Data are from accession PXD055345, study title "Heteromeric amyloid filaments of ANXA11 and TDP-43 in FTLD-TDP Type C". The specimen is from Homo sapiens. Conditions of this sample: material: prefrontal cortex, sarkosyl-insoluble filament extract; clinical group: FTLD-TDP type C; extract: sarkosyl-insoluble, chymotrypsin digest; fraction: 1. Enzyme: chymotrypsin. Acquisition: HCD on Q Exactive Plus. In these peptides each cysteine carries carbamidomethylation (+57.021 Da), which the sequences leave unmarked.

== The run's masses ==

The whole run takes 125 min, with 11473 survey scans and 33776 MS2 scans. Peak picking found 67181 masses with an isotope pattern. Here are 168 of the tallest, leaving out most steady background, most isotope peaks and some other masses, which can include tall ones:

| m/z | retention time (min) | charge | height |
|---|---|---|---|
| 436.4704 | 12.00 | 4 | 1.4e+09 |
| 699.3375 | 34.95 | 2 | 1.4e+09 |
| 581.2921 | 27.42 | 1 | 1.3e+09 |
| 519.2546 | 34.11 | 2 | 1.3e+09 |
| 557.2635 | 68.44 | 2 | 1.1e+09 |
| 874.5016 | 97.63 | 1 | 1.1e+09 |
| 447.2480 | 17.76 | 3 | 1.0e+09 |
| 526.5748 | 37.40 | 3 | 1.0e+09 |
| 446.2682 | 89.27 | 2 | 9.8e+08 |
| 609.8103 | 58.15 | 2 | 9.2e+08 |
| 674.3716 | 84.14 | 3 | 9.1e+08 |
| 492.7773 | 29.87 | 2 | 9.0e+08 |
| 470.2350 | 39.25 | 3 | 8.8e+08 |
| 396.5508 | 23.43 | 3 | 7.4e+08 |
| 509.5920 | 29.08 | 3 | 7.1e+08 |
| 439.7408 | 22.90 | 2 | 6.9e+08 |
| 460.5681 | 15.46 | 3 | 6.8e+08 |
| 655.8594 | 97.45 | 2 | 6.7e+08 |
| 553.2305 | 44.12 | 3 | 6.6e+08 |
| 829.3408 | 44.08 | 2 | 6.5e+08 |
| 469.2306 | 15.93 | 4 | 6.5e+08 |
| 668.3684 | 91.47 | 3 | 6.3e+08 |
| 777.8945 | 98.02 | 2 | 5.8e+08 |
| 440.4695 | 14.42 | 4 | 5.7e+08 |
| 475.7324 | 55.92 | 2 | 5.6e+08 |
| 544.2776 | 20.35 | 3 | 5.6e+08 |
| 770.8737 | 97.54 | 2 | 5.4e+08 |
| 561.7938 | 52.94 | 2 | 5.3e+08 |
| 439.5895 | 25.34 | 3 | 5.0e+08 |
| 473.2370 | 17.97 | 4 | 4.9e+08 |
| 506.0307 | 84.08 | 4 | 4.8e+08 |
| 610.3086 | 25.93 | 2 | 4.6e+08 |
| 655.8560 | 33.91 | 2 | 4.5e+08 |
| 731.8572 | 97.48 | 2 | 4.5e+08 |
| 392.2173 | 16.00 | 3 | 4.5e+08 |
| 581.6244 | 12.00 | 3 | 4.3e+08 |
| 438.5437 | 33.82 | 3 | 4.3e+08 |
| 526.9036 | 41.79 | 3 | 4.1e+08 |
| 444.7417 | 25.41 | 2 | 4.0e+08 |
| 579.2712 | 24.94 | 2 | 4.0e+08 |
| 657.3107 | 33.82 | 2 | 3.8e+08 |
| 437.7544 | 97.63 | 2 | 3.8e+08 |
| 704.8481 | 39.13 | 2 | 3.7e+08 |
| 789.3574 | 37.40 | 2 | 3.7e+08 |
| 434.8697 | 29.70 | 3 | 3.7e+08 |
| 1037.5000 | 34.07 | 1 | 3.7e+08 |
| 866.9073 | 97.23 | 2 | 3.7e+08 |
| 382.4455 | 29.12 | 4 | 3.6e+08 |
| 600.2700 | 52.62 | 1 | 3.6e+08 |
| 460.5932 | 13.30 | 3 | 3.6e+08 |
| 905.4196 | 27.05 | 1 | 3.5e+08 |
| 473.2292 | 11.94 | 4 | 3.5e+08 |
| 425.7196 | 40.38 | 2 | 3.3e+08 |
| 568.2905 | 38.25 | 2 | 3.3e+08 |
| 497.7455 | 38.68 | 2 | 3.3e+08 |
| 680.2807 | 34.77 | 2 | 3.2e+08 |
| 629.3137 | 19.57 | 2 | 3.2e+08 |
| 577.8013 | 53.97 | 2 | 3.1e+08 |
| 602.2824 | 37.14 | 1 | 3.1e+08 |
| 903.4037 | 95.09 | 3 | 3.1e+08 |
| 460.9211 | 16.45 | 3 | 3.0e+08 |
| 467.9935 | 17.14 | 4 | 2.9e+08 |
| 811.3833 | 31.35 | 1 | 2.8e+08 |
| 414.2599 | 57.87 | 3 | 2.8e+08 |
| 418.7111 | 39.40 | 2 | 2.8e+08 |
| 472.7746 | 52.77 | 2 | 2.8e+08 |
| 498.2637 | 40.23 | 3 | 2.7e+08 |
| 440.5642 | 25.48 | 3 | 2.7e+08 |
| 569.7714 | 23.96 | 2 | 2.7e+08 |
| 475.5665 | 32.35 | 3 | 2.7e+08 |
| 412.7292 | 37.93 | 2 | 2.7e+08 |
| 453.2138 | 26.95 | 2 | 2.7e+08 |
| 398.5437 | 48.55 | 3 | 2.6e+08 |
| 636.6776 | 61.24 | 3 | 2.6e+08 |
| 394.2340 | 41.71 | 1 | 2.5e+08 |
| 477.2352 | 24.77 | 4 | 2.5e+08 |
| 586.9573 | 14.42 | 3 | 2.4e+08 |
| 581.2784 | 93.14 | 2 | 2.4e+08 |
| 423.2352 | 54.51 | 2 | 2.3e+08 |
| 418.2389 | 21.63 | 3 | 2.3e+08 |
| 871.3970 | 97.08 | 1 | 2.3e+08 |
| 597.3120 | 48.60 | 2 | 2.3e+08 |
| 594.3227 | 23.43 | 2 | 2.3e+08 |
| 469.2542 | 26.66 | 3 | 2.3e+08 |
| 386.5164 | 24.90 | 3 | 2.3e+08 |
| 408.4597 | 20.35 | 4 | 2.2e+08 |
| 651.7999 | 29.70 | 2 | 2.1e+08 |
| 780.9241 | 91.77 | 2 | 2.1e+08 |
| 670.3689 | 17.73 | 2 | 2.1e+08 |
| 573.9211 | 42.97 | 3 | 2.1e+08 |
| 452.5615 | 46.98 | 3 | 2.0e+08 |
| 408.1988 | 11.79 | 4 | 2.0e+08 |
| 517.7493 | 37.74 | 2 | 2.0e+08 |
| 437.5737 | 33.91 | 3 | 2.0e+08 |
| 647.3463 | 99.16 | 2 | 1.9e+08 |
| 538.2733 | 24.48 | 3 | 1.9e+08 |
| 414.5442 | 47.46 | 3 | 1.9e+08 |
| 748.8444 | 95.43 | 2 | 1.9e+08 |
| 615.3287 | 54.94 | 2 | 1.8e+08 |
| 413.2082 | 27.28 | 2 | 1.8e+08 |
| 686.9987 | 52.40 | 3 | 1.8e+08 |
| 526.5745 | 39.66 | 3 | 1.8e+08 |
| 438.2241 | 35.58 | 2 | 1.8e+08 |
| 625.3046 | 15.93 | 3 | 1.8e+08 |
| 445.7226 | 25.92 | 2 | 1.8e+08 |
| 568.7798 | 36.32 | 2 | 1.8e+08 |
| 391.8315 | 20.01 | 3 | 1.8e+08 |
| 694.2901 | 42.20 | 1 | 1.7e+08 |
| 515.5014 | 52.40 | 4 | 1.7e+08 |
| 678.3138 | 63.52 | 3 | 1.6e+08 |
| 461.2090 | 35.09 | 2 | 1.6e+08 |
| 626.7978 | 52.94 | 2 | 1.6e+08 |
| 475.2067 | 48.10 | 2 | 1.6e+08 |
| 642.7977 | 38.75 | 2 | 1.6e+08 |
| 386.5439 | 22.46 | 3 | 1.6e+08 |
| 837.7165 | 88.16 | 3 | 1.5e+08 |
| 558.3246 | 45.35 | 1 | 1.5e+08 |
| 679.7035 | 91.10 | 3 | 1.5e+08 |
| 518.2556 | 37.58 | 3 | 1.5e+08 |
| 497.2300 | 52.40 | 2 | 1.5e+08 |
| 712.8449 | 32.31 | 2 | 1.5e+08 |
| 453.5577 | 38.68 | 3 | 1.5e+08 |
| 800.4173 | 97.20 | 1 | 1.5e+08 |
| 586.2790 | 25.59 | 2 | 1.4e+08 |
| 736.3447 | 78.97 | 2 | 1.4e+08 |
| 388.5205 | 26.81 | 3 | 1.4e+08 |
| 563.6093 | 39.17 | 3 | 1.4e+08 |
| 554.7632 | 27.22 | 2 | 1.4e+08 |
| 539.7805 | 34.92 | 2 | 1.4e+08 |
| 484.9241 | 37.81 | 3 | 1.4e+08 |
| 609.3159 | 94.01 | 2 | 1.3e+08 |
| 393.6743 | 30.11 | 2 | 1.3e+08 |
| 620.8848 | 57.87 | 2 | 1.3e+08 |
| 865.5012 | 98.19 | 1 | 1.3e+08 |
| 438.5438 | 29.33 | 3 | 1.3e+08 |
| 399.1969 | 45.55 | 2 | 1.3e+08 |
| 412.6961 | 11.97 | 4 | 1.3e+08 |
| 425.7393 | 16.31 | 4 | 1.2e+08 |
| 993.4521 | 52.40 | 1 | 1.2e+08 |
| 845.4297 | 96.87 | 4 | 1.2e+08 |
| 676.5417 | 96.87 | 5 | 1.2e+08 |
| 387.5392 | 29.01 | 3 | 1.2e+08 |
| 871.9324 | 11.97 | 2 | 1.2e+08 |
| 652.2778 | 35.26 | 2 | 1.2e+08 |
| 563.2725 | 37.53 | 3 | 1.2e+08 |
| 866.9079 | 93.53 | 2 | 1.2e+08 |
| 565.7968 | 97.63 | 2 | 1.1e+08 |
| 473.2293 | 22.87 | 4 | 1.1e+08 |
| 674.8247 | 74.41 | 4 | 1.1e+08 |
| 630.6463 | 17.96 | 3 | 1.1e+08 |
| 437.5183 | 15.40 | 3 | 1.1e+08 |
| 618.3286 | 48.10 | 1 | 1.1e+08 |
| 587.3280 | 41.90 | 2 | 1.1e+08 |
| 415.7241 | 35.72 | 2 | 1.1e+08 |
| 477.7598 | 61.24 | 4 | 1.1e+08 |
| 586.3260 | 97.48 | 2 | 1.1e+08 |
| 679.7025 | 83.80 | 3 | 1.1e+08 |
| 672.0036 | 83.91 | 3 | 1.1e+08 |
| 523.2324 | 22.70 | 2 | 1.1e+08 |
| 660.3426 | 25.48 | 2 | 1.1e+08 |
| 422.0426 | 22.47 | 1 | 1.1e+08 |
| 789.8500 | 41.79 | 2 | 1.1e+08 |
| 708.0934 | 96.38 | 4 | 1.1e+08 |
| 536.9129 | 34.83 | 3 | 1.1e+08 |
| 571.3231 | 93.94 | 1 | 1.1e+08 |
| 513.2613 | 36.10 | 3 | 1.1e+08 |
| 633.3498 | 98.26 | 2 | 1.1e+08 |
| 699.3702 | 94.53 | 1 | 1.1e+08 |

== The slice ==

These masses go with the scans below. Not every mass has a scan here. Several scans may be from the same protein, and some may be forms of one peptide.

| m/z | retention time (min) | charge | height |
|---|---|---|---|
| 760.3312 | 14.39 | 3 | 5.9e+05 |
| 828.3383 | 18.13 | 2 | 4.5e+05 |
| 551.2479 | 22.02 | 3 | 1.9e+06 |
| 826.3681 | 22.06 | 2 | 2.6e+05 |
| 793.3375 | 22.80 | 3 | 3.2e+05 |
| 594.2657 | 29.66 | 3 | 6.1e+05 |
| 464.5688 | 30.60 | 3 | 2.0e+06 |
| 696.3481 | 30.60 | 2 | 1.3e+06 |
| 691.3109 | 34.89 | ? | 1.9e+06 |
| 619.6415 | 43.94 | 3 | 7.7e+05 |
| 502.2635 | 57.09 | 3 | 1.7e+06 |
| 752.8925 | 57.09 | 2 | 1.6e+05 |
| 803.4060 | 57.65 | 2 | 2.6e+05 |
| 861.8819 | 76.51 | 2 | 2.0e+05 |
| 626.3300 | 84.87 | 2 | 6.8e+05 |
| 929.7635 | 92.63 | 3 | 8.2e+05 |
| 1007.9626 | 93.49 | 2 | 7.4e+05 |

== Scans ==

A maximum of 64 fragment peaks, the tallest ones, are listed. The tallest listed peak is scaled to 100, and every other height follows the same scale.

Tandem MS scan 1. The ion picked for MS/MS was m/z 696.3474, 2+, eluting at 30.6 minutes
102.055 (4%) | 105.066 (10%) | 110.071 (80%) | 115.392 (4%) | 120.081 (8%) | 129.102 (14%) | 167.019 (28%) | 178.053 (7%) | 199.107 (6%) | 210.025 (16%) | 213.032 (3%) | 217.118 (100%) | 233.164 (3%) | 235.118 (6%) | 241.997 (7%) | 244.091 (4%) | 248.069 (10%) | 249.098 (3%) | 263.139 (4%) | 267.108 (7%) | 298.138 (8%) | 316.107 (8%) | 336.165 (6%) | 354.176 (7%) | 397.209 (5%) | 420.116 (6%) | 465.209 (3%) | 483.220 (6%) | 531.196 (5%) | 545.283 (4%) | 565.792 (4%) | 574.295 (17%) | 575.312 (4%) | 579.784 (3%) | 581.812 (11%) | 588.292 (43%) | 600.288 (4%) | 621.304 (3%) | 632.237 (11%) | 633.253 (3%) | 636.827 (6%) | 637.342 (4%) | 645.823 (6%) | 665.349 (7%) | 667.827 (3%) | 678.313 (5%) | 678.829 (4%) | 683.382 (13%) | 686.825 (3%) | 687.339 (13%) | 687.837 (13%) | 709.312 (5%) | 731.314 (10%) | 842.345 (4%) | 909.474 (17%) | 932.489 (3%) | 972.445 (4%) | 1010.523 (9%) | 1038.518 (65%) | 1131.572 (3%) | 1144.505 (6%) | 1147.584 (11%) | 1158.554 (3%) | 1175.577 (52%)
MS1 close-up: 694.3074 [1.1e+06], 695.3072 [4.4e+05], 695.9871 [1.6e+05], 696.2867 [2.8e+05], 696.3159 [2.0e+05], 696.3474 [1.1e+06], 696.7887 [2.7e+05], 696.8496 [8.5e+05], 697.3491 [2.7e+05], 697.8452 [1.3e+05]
Suggested sequence: NELRVAPEEHPT
Est. probability: 99%
Close rivals: none
From: Actin, alpha skeletal muscle (ACTA1, P68133) (or a close relative)
Peak assignments: [(217.118, "y2"), (354.176, "y3"), (483.220, "y4"), (709.312, "y6"), (244.091, "b2"), (683.382, "b6"), (909.474, "b8"), (1038.518, "b9"), (1175.577, "b10"), (588.292, "b10++"), (102.055, "y1-H2O"), (199.107, "y2-H2O"), (336.165, "y3-H2O"), (465.209, "y4-H2O"), (1131.572, "y10-NH3"), (1158.554, "b10-NH3"), (579.784, "b10-NH3++"), (1010.523, "a9"), (1147.584, "a10"), (687.339, "parent-H2O++"), (687.837, "parent-NH3++"), (235.118, "int. HP"), (249.098, "int. EH-H2O"), (267.108, "int. EH"), (298.138, "int. APE"), (397.209, "int. VAPE"), (110.071, "immonium H")]

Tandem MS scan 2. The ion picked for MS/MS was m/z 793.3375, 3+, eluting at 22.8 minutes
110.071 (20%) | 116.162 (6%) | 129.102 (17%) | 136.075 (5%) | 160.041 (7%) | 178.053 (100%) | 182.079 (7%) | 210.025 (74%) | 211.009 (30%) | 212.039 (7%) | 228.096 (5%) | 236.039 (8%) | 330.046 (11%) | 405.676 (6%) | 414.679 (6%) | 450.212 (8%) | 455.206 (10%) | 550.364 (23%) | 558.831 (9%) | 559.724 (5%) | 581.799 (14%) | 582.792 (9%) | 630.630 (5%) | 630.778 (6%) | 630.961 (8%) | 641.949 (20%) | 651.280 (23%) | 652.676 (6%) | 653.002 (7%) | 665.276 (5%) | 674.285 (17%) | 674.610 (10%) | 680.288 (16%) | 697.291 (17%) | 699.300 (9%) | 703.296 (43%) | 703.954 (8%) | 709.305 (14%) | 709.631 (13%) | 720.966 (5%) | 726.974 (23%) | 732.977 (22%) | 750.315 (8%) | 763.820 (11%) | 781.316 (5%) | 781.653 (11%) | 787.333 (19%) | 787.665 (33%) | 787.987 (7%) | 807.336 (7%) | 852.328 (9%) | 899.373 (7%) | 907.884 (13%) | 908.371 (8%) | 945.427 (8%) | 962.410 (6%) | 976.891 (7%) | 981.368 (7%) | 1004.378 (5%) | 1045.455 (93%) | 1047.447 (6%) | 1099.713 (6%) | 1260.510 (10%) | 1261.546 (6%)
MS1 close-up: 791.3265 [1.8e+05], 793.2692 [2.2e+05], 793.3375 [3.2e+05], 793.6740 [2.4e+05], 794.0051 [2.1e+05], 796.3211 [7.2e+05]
Suggested sequence: ESRSGHSSVFGQ[+0.9840]HESGSGHSSAY
Est. probability: 80%
Close rivals: none
From: Hornerin (HRNR, Q86YZ3), a common contaminant, if the peptide is right
Peak assignments: [(182.079, "y1"), (852.328, "y9"), (981.368, "y10"), (559.724, "y11++"), (750.315, "y22+++"), (414.679, "b8++"), (630.778, "b12++"), (699.300, "b13++"), (763.820, "b14++"), (807.336, "b15++"), (907.884, "b18++"), (405.676, "b8-H2O++"), (455.206, "b9-H2O++"), (899.373, "b18-NH3++"), (787.333, "parent-H2O+++"), (787.665, "parent-NH3+++"), (110.071, "immonium H"), (136.075, "immonium Y")]

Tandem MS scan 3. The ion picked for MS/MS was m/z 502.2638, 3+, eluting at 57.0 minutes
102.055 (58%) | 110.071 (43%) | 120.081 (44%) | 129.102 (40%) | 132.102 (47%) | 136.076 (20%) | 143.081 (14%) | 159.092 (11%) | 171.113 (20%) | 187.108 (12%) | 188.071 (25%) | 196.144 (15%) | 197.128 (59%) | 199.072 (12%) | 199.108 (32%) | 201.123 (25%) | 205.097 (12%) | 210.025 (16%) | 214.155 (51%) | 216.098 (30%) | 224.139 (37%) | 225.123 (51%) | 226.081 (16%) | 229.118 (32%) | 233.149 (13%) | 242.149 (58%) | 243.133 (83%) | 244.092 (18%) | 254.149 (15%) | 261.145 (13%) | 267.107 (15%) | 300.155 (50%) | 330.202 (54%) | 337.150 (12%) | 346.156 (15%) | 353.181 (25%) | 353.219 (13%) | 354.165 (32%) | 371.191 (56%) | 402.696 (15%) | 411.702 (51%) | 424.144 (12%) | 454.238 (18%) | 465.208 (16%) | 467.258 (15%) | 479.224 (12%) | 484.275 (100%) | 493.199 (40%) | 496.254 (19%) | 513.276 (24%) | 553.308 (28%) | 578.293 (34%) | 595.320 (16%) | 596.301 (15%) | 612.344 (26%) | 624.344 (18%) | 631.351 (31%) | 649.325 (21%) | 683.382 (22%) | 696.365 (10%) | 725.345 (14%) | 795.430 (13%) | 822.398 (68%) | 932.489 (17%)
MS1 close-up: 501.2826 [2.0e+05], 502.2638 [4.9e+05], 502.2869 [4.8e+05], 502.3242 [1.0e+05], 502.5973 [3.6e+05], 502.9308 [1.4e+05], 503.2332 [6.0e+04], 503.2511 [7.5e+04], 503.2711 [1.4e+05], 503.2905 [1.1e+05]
Against scan 1, this peptide measures about 113.09 Da heavier. Shared peaks include scan 1's b2 and b6. Moved by the same mass: scan 1's y2 to 330.202 (y3 here), y3 to 467.258 (y4 here), y4 to 596.301 (y5 here), y6 to 822.398 (y7 here).
Suggested sequence: NELRVAPEEHPTL
Est. probability: 99%
Close rivals: none
From: Actin, alpha skeletal muscle (ACTA1, P68133) (or a close relative)
Peak assignments: [(132.102, "y1"), (233.149, "y2"), (330.202, "y3"), (467.258, "y4"), (596.301, "y5"), (725.345, "y6"), (822.398, "y7"), (411.702, "y7++"), (631.351, "y11++"), (244.092, "b2"), (513.276, "b4"), (612.344, "b5"), (683.382, "b6"), (578.293, "y5-H2O"), (402.696, "y7-H2O++"), (226.081, "b2-H2O"), (595.320, "b5-NH3"), (216.098, "a2"), (496.254, "parent-H2O+++"), (465.208, "int. EHPT"), (493.199, "int. PEEH"), (102.055, "immonium E"), (110.071, "immonium H")]

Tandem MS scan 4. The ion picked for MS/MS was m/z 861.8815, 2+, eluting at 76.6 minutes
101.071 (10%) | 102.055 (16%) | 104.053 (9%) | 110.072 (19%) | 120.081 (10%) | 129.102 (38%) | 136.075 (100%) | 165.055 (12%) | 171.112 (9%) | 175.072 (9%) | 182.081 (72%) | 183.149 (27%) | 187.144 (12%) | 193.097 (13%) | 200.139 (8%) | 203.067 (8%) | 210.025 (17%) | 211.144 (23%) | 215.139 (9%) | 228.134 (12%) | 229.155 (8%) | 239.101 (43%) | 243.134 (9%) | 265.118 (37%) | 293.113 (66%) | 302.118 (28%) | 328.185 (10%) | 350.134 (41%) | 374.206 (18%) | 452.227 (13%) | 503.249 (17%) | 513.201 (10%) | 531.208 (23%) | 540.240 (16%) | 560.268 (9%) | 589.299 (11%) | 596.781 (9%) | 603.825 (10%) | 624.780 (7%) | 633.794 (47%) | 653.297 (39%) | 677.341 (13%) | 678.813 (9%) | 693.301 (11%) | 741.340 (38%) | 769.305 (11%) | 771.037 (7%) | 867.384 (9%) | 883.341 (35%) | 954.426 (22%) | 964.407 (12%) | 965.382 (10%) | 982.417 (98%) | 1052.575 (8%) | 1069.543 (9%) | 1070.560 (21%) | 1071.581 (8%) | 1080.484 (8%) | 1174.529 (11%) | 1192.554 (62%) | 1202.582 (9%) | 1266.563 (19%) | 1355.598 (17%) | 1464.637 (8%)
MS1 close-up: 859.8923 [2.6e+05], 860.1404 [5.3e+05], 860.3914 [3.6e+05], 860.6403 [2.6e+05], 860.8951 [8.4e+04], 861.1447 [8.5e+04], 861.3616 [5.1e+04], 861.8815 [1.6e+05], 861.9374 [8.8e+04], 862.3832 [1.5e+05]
Suggested sequence: DSGDGVTHNVPIYEGY
Est. probability: 99%
Close rivals: none
From: Actin, alpha skeletal muscle (ACTA1, P68133) (or a close relative)
Peak assignments: [(182.081, "y1"), (239.101, "y2"), (741.340, "y6"), (203.067, "b2"), (531.208, "b6"), (769.305, "b8"), (883.341, "b9"), (982.417, "b10"), (540.240, "b11++"), (1192.554, "b12"), (596.781, "b12++"), (1355.598, "b13"), (350.134, "y3-H2O"), (513.201, "b6-H2O"), (964.407, "b10-H2O"), (965.382, "b10-NH3"), (1174.529, "b12-H2O"), (175.072, "a2"), (954.426, "a10"), (183.149, "int. PI-CO"), (211.144, "int. PI"), (265.118, "int. YE-CO"), (293.113, "int. YE"), (374.206, "int. PIY"), (452.227, "int. VTHN"), (503.249, "int. PIYE"), (560.268, "int. PIYEG"), (102.055, "immonium E"), (110.072, "immonium H"), (136.075, "immonium Y")]

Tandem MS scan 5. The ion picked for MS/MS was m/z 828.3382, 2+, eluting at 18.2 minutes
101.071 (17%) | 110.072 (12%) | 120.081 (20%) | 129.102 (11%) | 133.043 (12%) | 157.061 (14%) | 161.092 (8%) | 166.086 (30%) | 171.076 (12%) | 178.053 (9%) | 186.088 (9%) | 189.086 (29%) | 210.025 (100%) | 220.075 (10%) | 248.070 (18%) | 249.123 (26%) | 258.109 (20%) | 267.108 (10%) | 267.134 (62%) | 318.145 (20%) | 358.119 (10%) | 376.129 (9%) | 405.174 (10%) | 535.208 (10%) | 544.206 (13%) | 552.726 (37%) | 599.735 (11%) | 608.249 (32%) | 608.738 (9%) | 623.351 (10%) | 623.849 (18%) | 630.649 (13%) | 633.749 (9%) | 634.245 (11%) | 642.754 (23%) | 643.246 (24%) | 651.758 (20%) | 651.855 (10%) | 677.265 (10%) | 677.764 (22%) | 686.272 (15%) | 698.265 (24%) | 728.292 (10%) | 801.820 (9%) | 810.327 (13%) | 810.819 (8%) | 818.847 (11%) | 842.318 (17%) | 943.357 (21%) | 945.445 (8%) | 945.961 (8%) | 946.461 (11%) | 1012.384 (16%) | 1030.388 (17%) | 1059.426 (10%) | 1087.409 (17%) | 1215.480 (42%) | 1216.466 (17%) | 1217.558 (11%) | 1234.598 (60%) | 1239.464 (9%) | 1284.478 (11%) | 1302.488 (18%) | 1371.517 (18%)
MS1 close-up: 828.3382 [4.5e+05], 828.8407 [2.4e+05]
Suggested sequence: CSQGQHGSTSGQSSTF
Est. probability: 99%
Close rivals: none
From: Hornerin (HRNR, Q86YZ3), a common contaminant
Peak assignments: [(166.086, "y1"), (267.134, "y2"), (248.070, "b2"), (376.129, "b3"), (698.265, "b6"), (842.318, "b8"), (943.357, "b9"), (1030.388, "b10"), (1087.409, "b11"), (544.206, "b11++"), (1215.480, "b12"), (608.249, "b12++"), (1302.488, "b13"), (651.758, "b13++"), (249.123, "y2-H2O"), (358.119, "b3-H2O"), (1012.384, "b10-H2O"), (535.208, "b11-H2O++"), (599.735, "b12-NH3++"), (1284.478, "b13-H2O"), (642.754, "b13-H2O++"), (643.246, "b13-NH3++"), (1371.517, "b14-H2O"), (686.272, "b14-H2O++"), (133.043, "a1"), (220.075, "a2"), (1059.426, "a11"), (161.092, "int. ST-CO"), (171.076, "int. ST-H2O"), (186.088, "int. QG"), (189.086, "int. ST"), (101.071, "immonium Q"), (110.072, "immonium H"), (120.081, "immonium F")]

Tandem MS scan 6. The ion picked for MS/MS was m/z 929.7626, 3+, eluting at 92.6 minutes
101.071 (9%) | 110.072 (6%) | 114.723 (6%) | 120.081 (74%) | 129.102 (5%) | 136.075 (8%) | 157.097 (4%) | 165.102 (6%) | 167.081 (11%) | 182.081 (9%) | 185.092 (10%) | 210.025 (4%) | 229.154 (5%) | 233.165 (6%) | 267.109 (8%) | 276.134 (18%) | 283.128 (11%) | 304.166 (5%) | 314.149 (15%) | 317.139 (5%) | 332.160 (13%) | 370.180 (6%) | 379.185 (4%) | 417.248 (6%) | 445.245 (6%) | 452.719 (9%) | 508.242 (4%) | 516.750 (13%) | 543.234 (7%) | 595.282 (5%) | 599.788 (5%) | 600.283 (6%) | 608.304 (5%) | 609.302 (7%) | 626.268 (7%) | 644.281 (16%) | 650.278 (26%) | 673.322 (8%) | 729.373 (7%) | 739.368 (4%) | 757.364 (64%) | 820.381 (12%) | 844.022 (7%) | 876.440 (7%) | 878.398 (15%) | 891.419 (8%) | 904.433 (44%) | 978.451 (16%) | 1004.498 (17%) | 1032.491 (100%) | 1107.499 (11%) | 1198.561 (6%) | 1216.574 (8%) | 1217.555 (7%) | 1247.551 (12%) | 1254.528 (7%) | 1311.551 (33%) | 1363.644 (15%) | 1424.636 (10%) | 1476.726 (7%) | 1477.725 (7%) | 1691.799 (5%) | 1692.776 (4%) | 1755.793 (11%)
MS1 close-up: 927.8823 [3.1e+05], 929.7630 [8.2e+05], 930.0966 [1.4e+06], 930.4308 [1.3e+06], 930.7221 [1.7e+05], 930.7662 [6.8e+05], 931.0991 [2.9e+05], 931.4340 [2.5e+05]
Suggested sequence: RCPETLFQPSFIGM[+15.9949]ESAGIHETTY
Est. probability: 99%
Close rivals: none
From: Actin, alpha skeletal muscle (ACTA1, P68133) (or a close relative)
Peak assignments: [(182.081, "y1"), (283.128, "y2"), (650.278, "y5"), (820.381, "y7"), (891.419, "y8"), (978.451, "y9"), (1107.499, "y10"), (1254.528, "y11"), (1311.551, "y12"), (1424.636, "y13"), (1755.793, "y16"), (878.398, "y16++"), (317.139, "b2"), (543.234, "b4"), (644.281, "b5"), (757.364, "b6"), (379.185, "b6++"), (904.433, "b7"), (452.719, "b7++"), (1032.491, "b8"), (516.750, "b8++"), (1216.574, "b10"), (1363.644, "b11"), (1476.726, "b12"), (1247.551, "y12-CH4SO"), (1691.799, "y16-CH4SO"), (626.268, "b5-H2O"), (370.180, "b6-H2O++"), (508.242, "b8-NH3++"), (1198.561, "b10-H2O"), (599.788, "b10-H2O++"), (600.283, "b10-NH3++"), (673.322, "b11-H2O++"), (729.373, "a6"), (876.440, "a7"), (1004.498, "a8"), (157.097, "int. PS-CO"), (167.081, "int. PS-H2O"), (185.092, "int. PS"), (267.109, "int. HE"), (276.134, "int. FQ"), (314.149, "int. PSF-H2O"), (332.160, "int. PSF"), (445.245, "int. PSFI"), (101.071, "immonium Q"), (110.072, "immonium H"), (120.081, "immonium F"), (136.075, "immonium Y"), (1477.725, "b12 13C")]

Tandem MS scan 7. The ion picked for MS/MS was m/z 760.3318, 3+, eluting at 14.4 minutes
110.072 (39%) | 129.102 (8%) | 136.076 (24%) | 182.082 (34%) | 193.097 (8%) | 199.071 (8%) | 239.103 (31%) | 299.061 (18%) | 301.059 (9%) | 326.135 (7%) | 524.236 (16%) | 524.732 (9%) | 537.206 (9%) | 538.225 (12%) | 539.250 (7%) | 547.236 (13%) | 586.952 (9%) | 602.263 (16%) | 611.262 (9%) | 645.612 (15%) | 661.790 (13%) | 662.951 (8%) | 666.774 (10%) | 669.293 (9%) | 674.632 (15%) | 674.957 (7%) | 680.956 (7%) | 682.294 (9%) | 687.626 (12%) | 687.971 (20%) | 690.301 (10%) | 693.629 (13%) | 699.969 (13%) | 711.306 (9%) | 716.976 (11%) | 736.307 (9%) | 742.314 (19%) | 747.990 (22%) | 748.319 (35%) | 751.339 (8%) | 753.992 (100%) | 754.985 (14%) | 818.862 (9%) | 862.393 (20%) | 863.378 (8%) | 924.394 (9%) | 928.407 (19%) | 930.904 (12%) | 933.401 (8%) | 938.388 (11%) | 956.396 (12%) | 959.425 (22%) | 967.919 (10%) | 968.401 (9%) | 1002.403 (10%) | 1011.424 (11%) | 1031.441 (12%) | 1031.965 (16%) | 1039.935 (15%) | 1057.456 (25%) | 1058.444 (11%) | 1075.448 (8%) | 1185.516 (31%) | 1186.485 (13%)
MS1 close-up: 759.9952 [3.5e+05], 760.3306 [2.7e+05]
Suggested sequence: ESGSGHSSGLGHQESRSGQSSGY via the M+1 peak
Est. probability: 99%
Close rivals: none
From: Hornerin (HRNR, Q86YZ3), a common contaminant
Peak assignments: [(182.082, "y1"), (239.103, "y2"), (326.135, "y3"), (928.407, "y9"), (1057.456, "y10"), (1185.516, "y11"), (661.790, "y12++"), (690.301, "y13++"), (818.862, "y16++"), (862.393, "y17++"), (930.904, "y18++"), (959.425, "y19++"), (1031.441, "y21++"), (687.971, "y21+++"), (716.976, "y22+++"), (956.396, "b11"), (547.236, "b12++"), (611.262, "b13++"), (933.401, "b19++"), (199.071, "b2-H2O"), (537.206, "b6-H2O"), (938.388, "b11-H2O"), (1075.448, "b12-H2O"), (538.225, "b12-H2O++"), (602.263, "b13-H2O++"), (666.774, "b14-H2O++"), (924.394, "b19-H2O++"), (967.919, "b20-H2O++"), (968.401, "b20-NH3++"), (1011.424, "b21-H2O++"), (1039.935, "b22-H2O++"), (753.992, "parent-H2O+++"), (110.072, "immonium H"), (136.076, "immonium Y")]

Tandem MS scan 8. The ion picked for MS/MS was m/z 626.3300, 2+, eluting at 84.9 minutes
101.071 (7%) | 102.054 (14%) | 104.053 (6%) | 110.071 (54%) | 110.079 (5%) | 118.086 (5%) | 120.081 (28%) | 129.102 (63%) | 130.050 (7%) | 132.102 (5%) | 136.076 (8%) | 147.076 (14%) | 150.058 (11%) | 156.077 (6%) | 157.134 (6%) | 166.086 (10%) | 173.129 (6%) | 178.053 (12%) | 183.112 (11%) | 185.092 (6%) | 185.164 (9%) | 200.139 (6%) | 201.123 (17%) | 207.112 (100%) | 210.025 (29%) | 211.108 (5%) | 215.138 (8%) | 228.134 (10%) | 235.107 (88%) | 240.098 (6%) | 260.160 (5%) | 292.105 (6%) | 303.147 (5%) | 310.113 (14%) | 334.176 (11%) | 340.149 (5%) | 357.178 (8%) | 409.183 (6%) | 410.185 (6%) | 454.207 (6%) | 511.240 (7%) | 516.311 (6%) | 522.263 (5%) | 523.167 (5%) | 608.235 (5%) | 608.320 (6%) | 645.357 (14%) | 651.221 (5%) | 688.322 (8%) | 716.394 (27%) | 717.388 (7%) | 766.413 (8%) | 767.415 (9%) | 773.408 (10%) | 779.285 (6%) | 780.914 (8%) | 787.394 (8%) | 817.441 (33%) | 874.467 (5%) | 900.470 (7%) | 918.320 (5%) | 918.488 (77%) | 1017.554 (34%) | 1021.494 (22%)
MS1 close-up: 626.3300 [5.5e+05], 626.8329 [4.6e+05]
Suggested sequence: SFVTTAEREIV
Est. probability: 99%
Close rivals: none
From: Actin, alpha skeletal muscle (ACTA1, P68133) (or a close relative)
Peak assignments: [(118.086, "y1"), (516.311, "y4"), (645.357, "y5"), (716.394, "y6"), (817.441, "y7"), (918.488, "y8"), (1017.554, "y9"), (235.107, "b2"), (334.176, "b3"), (1021.494, "b9"), (900.470, "y8-H2O"), (207.112, "a2"), (173.129, "int. VT-CO"), (183.112, "int. VT-H2O"), (201.123, "int. VT"), (102.054, "immonium E"), (120.081, "immonium F")]

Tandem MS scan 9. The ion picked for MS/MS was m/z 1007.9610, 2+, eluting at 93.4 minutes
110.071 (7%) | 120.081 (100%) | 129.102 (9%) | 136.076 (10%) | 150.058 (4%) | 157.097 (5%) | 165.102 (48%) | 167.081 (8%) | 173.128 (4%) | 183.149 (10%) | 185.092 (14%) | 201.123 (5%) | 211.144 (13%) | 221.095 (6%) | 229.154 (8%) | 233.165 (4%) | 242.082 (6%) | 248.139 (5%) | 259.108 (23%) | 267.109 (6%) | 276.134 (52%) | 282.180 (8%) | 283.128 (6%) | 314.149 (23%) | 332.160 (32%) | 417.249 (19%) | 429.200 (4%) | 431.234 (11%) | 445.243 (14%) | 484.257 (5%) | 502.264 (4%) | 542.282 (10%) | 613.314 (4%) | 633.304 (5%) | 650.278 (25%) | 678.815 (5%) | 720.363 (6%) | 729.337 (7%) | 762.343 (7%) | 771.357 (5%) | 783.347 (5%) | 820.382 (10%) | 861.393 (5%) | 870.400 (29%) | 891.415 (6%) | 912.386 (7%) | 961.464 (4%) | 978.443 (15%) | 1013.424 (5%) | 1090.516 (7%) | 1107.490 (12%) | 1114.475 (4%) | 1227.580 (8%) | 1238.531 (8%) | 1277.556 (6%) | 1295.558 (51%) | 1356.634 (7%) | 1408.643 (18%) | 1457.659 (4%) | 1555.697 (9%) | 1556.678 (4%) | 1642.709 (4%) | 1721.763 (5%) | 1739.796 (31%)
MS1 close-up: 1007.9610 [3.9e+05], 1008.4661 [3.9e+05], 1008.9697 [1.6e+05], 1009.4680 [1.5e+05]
Compared with scan 6, the neutral mass is about 772.36 Da lighter. Recurring here: that scan's y2, y5, y7, y8, y9 and y10.
Suggested sequence: FQPSFIGMESAGIHETTY
Est. probability: 99%
Close rivals: none
From: Actin, alpha skeletal muscle (ACTA1, P68133) (or a close relative)
Peak assignments: [(283.128, "y2"), (650.278, "y5"), (820.382, "y7"), (891.415, "y8"), (978.443, "y9"), (1107.490, "y10"), (1238.531, "y11"), (1295.558, "y12"), (1408.643, "y13"), (1555.697, "y14"), (1642.709, "y15"), (1739.796, "y16"), (870.400, "y16++"), (276.134, "b2"), (720.363, "b6"), (1277.556, "y12-H2O"), (1721.763, "y16-H2O"), (861.393, "y16-H2O++"), (259.108, "b2-NH3"), (248.139, "a2"), (157.097, "int. PS-CO"), (167.081, "int. PS-H2O"), (185.092, "int. PS"), (267.109, "int. HE"), (314.149, "int. PSF-H2O"), (332.160, "int. PSF"), (445.243, "int. PSFI"), (502.264, "int. PSFIG"), (633.304, "int. PSFIGM"), (110.071, "immonium H"), (120.081, "immonium F"), (136.076, "immonium Y")]

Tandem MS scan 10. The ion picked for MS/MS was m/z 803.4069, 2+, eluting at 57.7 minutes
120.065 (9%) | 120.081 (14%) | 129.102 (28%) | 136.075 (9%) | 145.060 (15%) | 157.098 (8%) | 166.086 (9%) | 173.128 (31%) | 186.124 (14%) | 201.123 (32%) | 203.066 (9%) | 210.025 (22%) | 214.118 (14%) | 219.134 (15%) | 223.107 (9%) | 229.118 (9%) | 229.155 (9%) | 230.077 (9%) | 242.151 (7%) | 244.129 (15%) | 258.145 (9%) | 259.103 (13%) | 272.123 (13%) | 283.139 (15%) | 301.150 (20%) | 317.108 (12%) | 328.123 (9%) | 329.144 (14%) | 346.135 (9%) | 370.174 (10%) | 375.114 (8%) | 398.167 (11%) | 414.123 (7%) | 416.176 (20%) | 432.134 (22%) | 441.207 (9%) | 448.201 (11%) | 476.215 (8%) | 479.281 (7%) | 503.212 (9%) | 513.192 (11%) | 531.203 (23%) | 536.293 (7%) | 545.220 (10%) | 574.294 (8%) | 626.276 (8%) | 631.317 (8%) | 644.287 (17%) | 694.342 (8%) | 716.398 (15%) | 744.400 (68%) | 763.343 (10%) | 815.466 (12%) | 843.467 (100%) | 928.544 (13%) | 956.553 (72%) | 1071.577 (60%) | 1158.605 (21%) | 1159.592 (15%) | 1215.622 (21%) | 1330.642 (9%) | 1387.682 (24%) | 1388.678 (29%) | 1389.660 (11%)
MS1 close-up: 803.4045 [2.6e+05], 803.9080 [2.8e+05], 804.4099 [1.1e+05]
Suggested sequence: ASGRTTGIVLDSGDGVT
Est. probability: 85%
Close rivals: ATGRTTGVVLDSGDGVT [15%]
Another sequence also explains some of the peaks.
From: Actin, alpha skeletal muscle (ACTA1, P68133) (or a close relative)
Peak assignments (top candidate): [(120.065, "y1"), (219.134, "y2"), (448.201, "y5"), (763.343, "y8"), (574.294, "b6"), (631.317, "b7"), (744.400, "b8"), (843.467, "b9"), (956.553, "b10"), (1071.577, "b11"), (536.293, "b11++"), (1158.605, "b12"), (1215.622, "b13"), (1330.642, "b14"), (1387.682, "b15"), (694.342, "b15++"), (201.123, "y2-H2O"), (258.145, "y3-H2O"), (129.102, "int. GV-CO"), (145.060, "int. SG"), (157.098, "int. GV"), (203.066, "int. DS"), (229.118, "int. LD"), (230.077, "int. GDG"), (272.123, "int. DGV"), (317.108, "int. SGDG"), (329.144, "int. GDGV"), (375.114, "int. DSGD"), (1388.678, "b15 13C")]

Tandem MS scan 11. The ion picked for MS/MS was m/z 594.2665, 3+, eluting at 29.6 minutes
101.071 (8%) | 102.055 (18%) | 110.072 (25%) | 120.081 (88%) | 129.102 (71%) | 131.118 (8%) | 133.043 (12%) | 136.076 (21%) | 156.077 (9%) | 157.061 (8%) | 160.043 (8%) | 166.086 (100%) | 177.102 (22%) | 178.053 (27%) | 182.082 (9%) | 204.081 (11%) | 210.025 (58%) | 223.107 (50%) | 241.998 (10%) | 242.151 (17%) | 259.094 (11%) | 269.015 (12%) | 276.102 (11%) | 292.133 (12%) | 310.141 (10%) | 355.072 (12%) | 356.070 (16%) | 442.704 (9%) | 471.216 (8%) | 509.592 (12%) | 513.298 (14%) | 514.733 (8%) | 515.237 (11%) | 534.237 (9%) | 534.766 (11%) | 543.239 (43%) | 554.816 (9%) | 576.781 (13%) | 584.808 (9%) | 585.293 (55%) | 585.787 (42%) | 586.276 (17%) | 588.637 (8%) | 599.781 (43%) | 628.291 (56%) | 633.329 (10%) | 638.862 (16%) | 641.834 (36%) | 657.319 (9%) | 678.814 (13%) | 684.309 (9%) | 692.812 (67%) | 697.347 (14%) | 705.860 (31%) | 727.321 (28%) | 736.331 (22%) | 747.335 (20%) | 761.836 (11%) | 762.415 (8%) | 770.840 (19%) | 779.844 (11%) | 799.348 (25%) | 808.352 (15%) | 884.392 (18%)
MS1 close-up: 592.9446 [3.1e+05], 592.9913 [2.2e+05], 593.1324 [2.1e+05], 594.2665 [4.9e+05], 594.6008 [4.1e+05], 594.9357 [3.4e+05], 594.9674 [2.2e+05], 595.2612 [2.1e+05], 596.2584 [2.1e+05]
Suggested sequence: GRSSSSGQHGSGLGESSGF
Est. probability: 99%
Close rivals: none
From: Hornerin (HRNR, Q86YZ3), a common contaminant
Peak assignments: [(166.086, "y1"), (223.107, "y2"), (310.141, "y3"), (747.335, "b8"), (884.392, "b9"), (442.704, "b9++"), (471.216, "b10++"), (514.733, "b11++"), (543.239, "b12++"), (599.781, "b13++"), (628.291, "b14++"), (692.812, "b15++"), (736.331, "b16++"), (779.844, "b17++"), (808.352, "b18++"), (292.133, "y3-H2O"), (534.237, "b12-H2O++"), (684.309, "b15-NH3++"), (727.321, "b16-H2O++"), (770.840, "b17-H2O++"), (799.348, "b18-H2O++"), (101.071, "immonium Q"), (102.055, "immonium E"), (110.072, "immonium H"), (120.081, "immonium F"), (515.237, "b11++ 13C")]

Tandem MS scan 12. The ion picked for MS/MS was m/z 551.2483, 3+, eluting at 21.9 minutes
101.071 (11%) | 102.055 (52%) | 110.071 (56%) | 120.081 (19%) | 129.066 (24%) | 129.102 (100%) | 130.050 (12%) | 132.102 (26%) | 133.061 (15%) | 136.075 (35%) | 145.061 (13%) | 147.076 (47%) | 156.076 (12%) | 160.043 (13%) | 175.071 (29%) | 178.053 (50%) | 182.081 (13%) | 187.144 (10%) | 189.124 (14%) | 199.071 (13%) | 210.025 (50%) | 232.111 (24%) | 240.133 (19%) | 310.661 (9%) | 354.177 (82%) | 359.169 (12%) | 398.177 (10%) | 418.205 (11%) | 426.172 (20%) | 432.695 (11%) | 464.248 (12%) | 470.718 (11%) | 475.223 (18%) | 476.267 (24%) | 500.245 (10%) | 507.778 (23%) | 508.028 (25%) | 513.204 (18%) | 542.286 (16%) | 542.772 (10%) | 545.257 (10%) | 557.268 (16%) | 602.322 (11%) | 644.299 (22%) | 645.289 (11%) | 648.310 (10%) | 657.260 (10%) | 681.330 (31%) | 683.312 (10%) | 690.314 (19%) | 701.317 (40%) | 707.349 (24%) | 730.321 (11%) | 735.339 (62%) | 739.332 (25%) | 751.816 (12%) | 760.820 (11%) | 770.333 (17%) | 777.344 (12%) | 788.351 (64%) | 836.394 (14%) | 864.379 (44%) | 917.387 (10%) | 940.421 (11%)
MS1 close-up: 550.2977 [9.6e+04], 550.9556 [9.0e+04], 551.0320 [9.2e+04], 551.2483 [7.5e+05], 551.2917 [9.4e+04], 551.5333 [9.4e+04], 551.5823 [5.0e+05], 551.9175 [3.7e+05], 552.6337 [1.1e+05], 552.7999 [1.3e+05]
Suggested sequence: SSSRGPYESGSGHSSGL
Est. probability: 99%
Close rivals: none
From: Hornerin (HRNR, Q86YZ3), a common contaminant
Peak assignments: [(132.102, "y1"), (189.124, "y2"), (500.245, "y5"), (557.268, "y6"), (644.299, "y7"), (701.317, "y8"), (788.351, "y9"), (917.387, "y10"), (739.332, "y15++"), (175.071, "b2"), (418.205, "b4"), (475.223, "b5"), (735.339, "b7"), (864.379, "b8"), (432.695, "b8++"), (760.820, "b16++"), (683.312, "y8-H2O"), (770.333, "y9-H2O"), (730.321, "y15-H2O++"), (359.169, "b7-H2O++"), (751.816, "b16-H2O++"), (147.076, "a2"), (707.349, "a7"), (145.061, "int. SG"), (102.055, "immonium E"), (110.071, "immonium H"), (136.075, "immonium Y")]

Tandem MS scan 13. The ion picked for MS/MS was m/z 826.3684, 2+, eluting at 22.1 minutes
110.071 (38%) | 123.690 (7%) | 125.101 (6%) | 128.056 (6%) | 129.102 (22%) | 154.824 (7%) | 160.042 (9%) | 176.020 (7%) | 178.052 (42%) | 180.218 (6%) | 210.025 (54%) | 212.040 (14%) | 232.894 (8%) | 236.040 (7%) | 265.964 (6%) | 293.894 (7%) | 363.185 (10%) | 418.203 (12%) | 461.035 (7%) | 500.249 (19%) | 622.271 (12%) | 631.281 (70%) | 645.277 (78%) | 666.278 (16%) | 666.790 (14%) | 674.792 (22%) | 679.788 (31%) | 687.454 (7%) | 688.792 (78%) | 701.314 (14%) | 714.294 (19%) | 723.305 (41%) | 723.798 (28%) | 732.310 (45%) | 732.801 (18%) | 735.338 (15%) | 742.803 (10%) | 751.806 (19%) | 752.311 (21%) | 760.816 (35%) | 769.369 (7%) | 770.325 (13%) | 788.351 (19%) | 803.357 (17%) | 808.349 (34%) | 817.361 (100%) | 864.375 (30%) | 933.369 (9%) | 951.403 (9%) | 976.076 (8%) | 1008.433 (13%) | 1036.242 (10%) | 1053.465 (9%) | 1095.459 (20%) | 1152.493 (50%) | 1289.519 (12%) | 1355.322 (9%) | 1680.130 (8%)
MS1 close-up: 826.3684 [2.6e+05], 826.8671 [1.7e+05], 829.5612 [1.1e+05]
The same neutral mass as scan 12, at another charge and at about the same time. Recurring here: scan 12's b4, b7, b8, b16++, y5, y8 and y9.
Suggested sequence: SSSRGPYESGSGHSSGL
Est. probability: 99%
Close rivals: none
From: Hornerin (HRNR, Q86YZ3), a common contaminant
Peak assignments: [(363.185, "y4"), (500.249, "y5"), (701.314, "y8"), (788.351, "y9"), (418.203, "b4"), (735.338, "b7"), (864.375, "b8"), (951.403, "b9"), (1008.433, "b10"), (1095.459, "b11"), (1152.493, "b12"), (645.277, "b13++"), (688.792, "b14++"), (732.310, "b15++"), (760.816, "b16++"), (679.788, "b14-H2O++"), (723.305, "b15-H2O++"), (723.798, "b15-NH3++"), (751.806, "b16-H2O++"), (752.311, "b16-NH3++"), (817.361, "parent-H2O++"), (110.071, "immonium H")]

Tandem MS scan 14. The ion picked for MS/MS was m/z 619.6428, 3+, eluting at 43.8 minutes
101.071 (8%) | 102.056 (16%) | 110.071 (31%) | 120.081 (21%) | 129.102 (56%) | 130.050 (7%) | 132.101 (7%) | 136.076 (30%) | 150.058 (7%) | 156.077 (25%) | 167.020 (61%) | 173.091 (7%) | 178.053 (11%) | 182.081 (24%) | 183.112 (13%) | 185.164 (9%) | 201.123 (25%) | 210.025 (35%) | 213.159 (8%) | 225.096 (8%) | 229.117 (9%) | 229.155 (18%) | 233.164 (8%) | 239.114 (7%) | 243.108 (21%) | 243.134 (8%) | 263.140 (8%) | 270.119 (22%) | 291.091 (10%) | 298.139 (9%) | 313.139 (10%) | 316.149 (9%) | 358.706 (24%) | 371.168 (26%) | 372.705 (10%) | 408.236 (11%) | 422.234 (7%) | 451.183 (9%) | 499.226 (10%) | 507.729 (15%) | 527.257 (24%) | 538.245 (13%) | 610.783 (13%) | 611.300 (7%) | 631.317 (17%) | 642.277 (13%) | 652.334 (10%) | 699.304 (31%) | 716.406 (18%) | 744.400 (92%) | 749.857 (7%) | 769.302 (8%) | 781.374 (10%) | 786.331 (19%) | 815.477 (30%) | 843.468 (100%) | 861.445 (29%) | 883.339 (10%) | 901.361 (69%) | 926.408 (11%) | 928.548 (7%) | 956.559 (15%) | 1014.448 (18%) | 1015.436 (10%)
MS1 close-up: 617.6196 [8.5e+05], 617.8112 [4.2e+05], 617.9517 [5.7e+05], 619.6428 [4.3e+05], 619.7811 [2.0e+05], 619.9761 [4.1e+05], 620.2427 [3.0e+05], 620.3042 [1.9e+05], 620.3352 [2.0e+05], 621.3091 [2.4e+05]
Relative to scan 10, this peptide measures about 251.11 Da heavier. Recurring here: scan 10's b7, b8, b9 and b10. Shifted by that mass: that scan's y1 to 371.168 (y3 here), y5 to 699.304 (y7 here), y8 to 1014.448 (y10 here).
Suggested sequence: ASGRTTGIVLDSGDGVTHN
Est. probability: 99%
Close rivals: none
From: Actin, alpha skeletal muscle (ACTA1, P68133) (or a close relative)
Peak assignments: [(270.119, "y2"), (371.168, "y3"), (527.257, "y5"), (642.277, "y6"), (699.304, "y7"), (786.331, "y8"), (901.361, "y9"), (451.183, "y9++"), (1014.448, "y10"), (507.729, "y10++"), (631.317, "b7"), (744.400, "b8"), (372.705, "b8++"), (843.468, "b9"), (422.234, "b9++"), (956.559, "b10"), (769.302, "y8-NH3"), (883.339, "y9-H2O"), (716.406, "a8"), (815.477, "a9"), (183.112, "int. VT-H2O"), (185.164, "int. IV-CO"), (201.123, "int. VT"), (213.159, "int. IV"), (229.117, "int. LD"), (239.114, "int. TH"), (298.139, "int. LDS-H2O"), (316.149, "int. LDS"), (110.071, "immonium H")]

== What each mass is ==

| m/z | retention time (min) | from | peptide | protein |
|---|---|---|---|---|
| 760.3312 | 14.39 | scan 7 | ESGSGHSSGLGHQESRSGQSSGY via the M+1 peak | HRNR, a contaminant |
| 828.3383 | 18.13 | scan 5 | CSQGQHGSTSGQSSTF | HRNR, a contaminant |
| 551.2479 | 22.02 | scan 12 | SSSRGPYESGSGHSSGL | HRNR, a contaminant |
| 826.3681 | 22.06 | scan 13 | SSSRGPYESGSGHSSGL | HRNR, a contaminant |
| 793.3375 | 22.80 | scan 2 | ESRSGHSSVFGQ[+0.9840]HESGSGHSSAY (uncertain) | HRNR, a contaminant, if the peptide is right |
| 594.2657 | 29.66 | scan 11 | GRSSSSGQHGSGLGESSGF | HRNR, a contaminant |
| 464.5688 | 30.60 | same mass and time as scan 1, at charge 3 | NELRVAPEEHPT | ACTA1 (or a close relative) |
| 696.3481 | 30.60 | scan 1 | NELRVAPEEHPT | ACTA1 (or a close relative) |
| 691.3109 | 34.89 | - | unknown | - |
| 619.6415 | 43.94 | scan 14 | ASGRTTGIVLDSGDGVTHN | ACTA1 (or a close relative) |
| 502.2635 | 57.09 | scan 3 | NELRVAPEEHPTL | ACTA1 (or a close relative) |
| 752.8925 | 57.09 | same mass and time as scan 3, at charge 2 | NELRVAPEEHPTL | ACTA1 (or a close relative) |
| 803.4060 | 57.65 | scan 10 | ASGRTTGIVLDSGDGVT | ACTA1 (or a close relative) |
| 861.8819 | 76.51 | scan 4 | DSGDGVTHNVPIYEGY | ACTA1 (or a close relative) |
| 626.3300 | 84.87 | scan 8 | SFVTTAEREIV | ACTA1 (or a close relative) |
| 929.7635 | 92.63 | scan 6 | RCPETLFQPSFIGM[+15.9949]ESAGIHETTY | ACTA1 (or a close relative) |
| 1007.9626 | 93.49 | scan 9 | FQPSFIGMESAGIHETTY | ACTA1 (or a close relative) |

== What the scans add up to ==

- Scans 1, 3, 4, 6, 8, 9, 10 and 14: 8 peptides of Actin, alpha skeletal muscle (ACTA1, P68133). These scans cover residues 94-106, 146-171, 201-211 and 258-281 of its 377 residues. Each could also come from a close relative.
- Scans 5, 7, 11, 12 and 13: 4 peptides of Hornerin (HRNR, Q86YZ3), a common contaminant. These scans cover residues 568-597, 1149-1167 and 1308-1323 of its 2850 residues. Scan 2 may belong here too.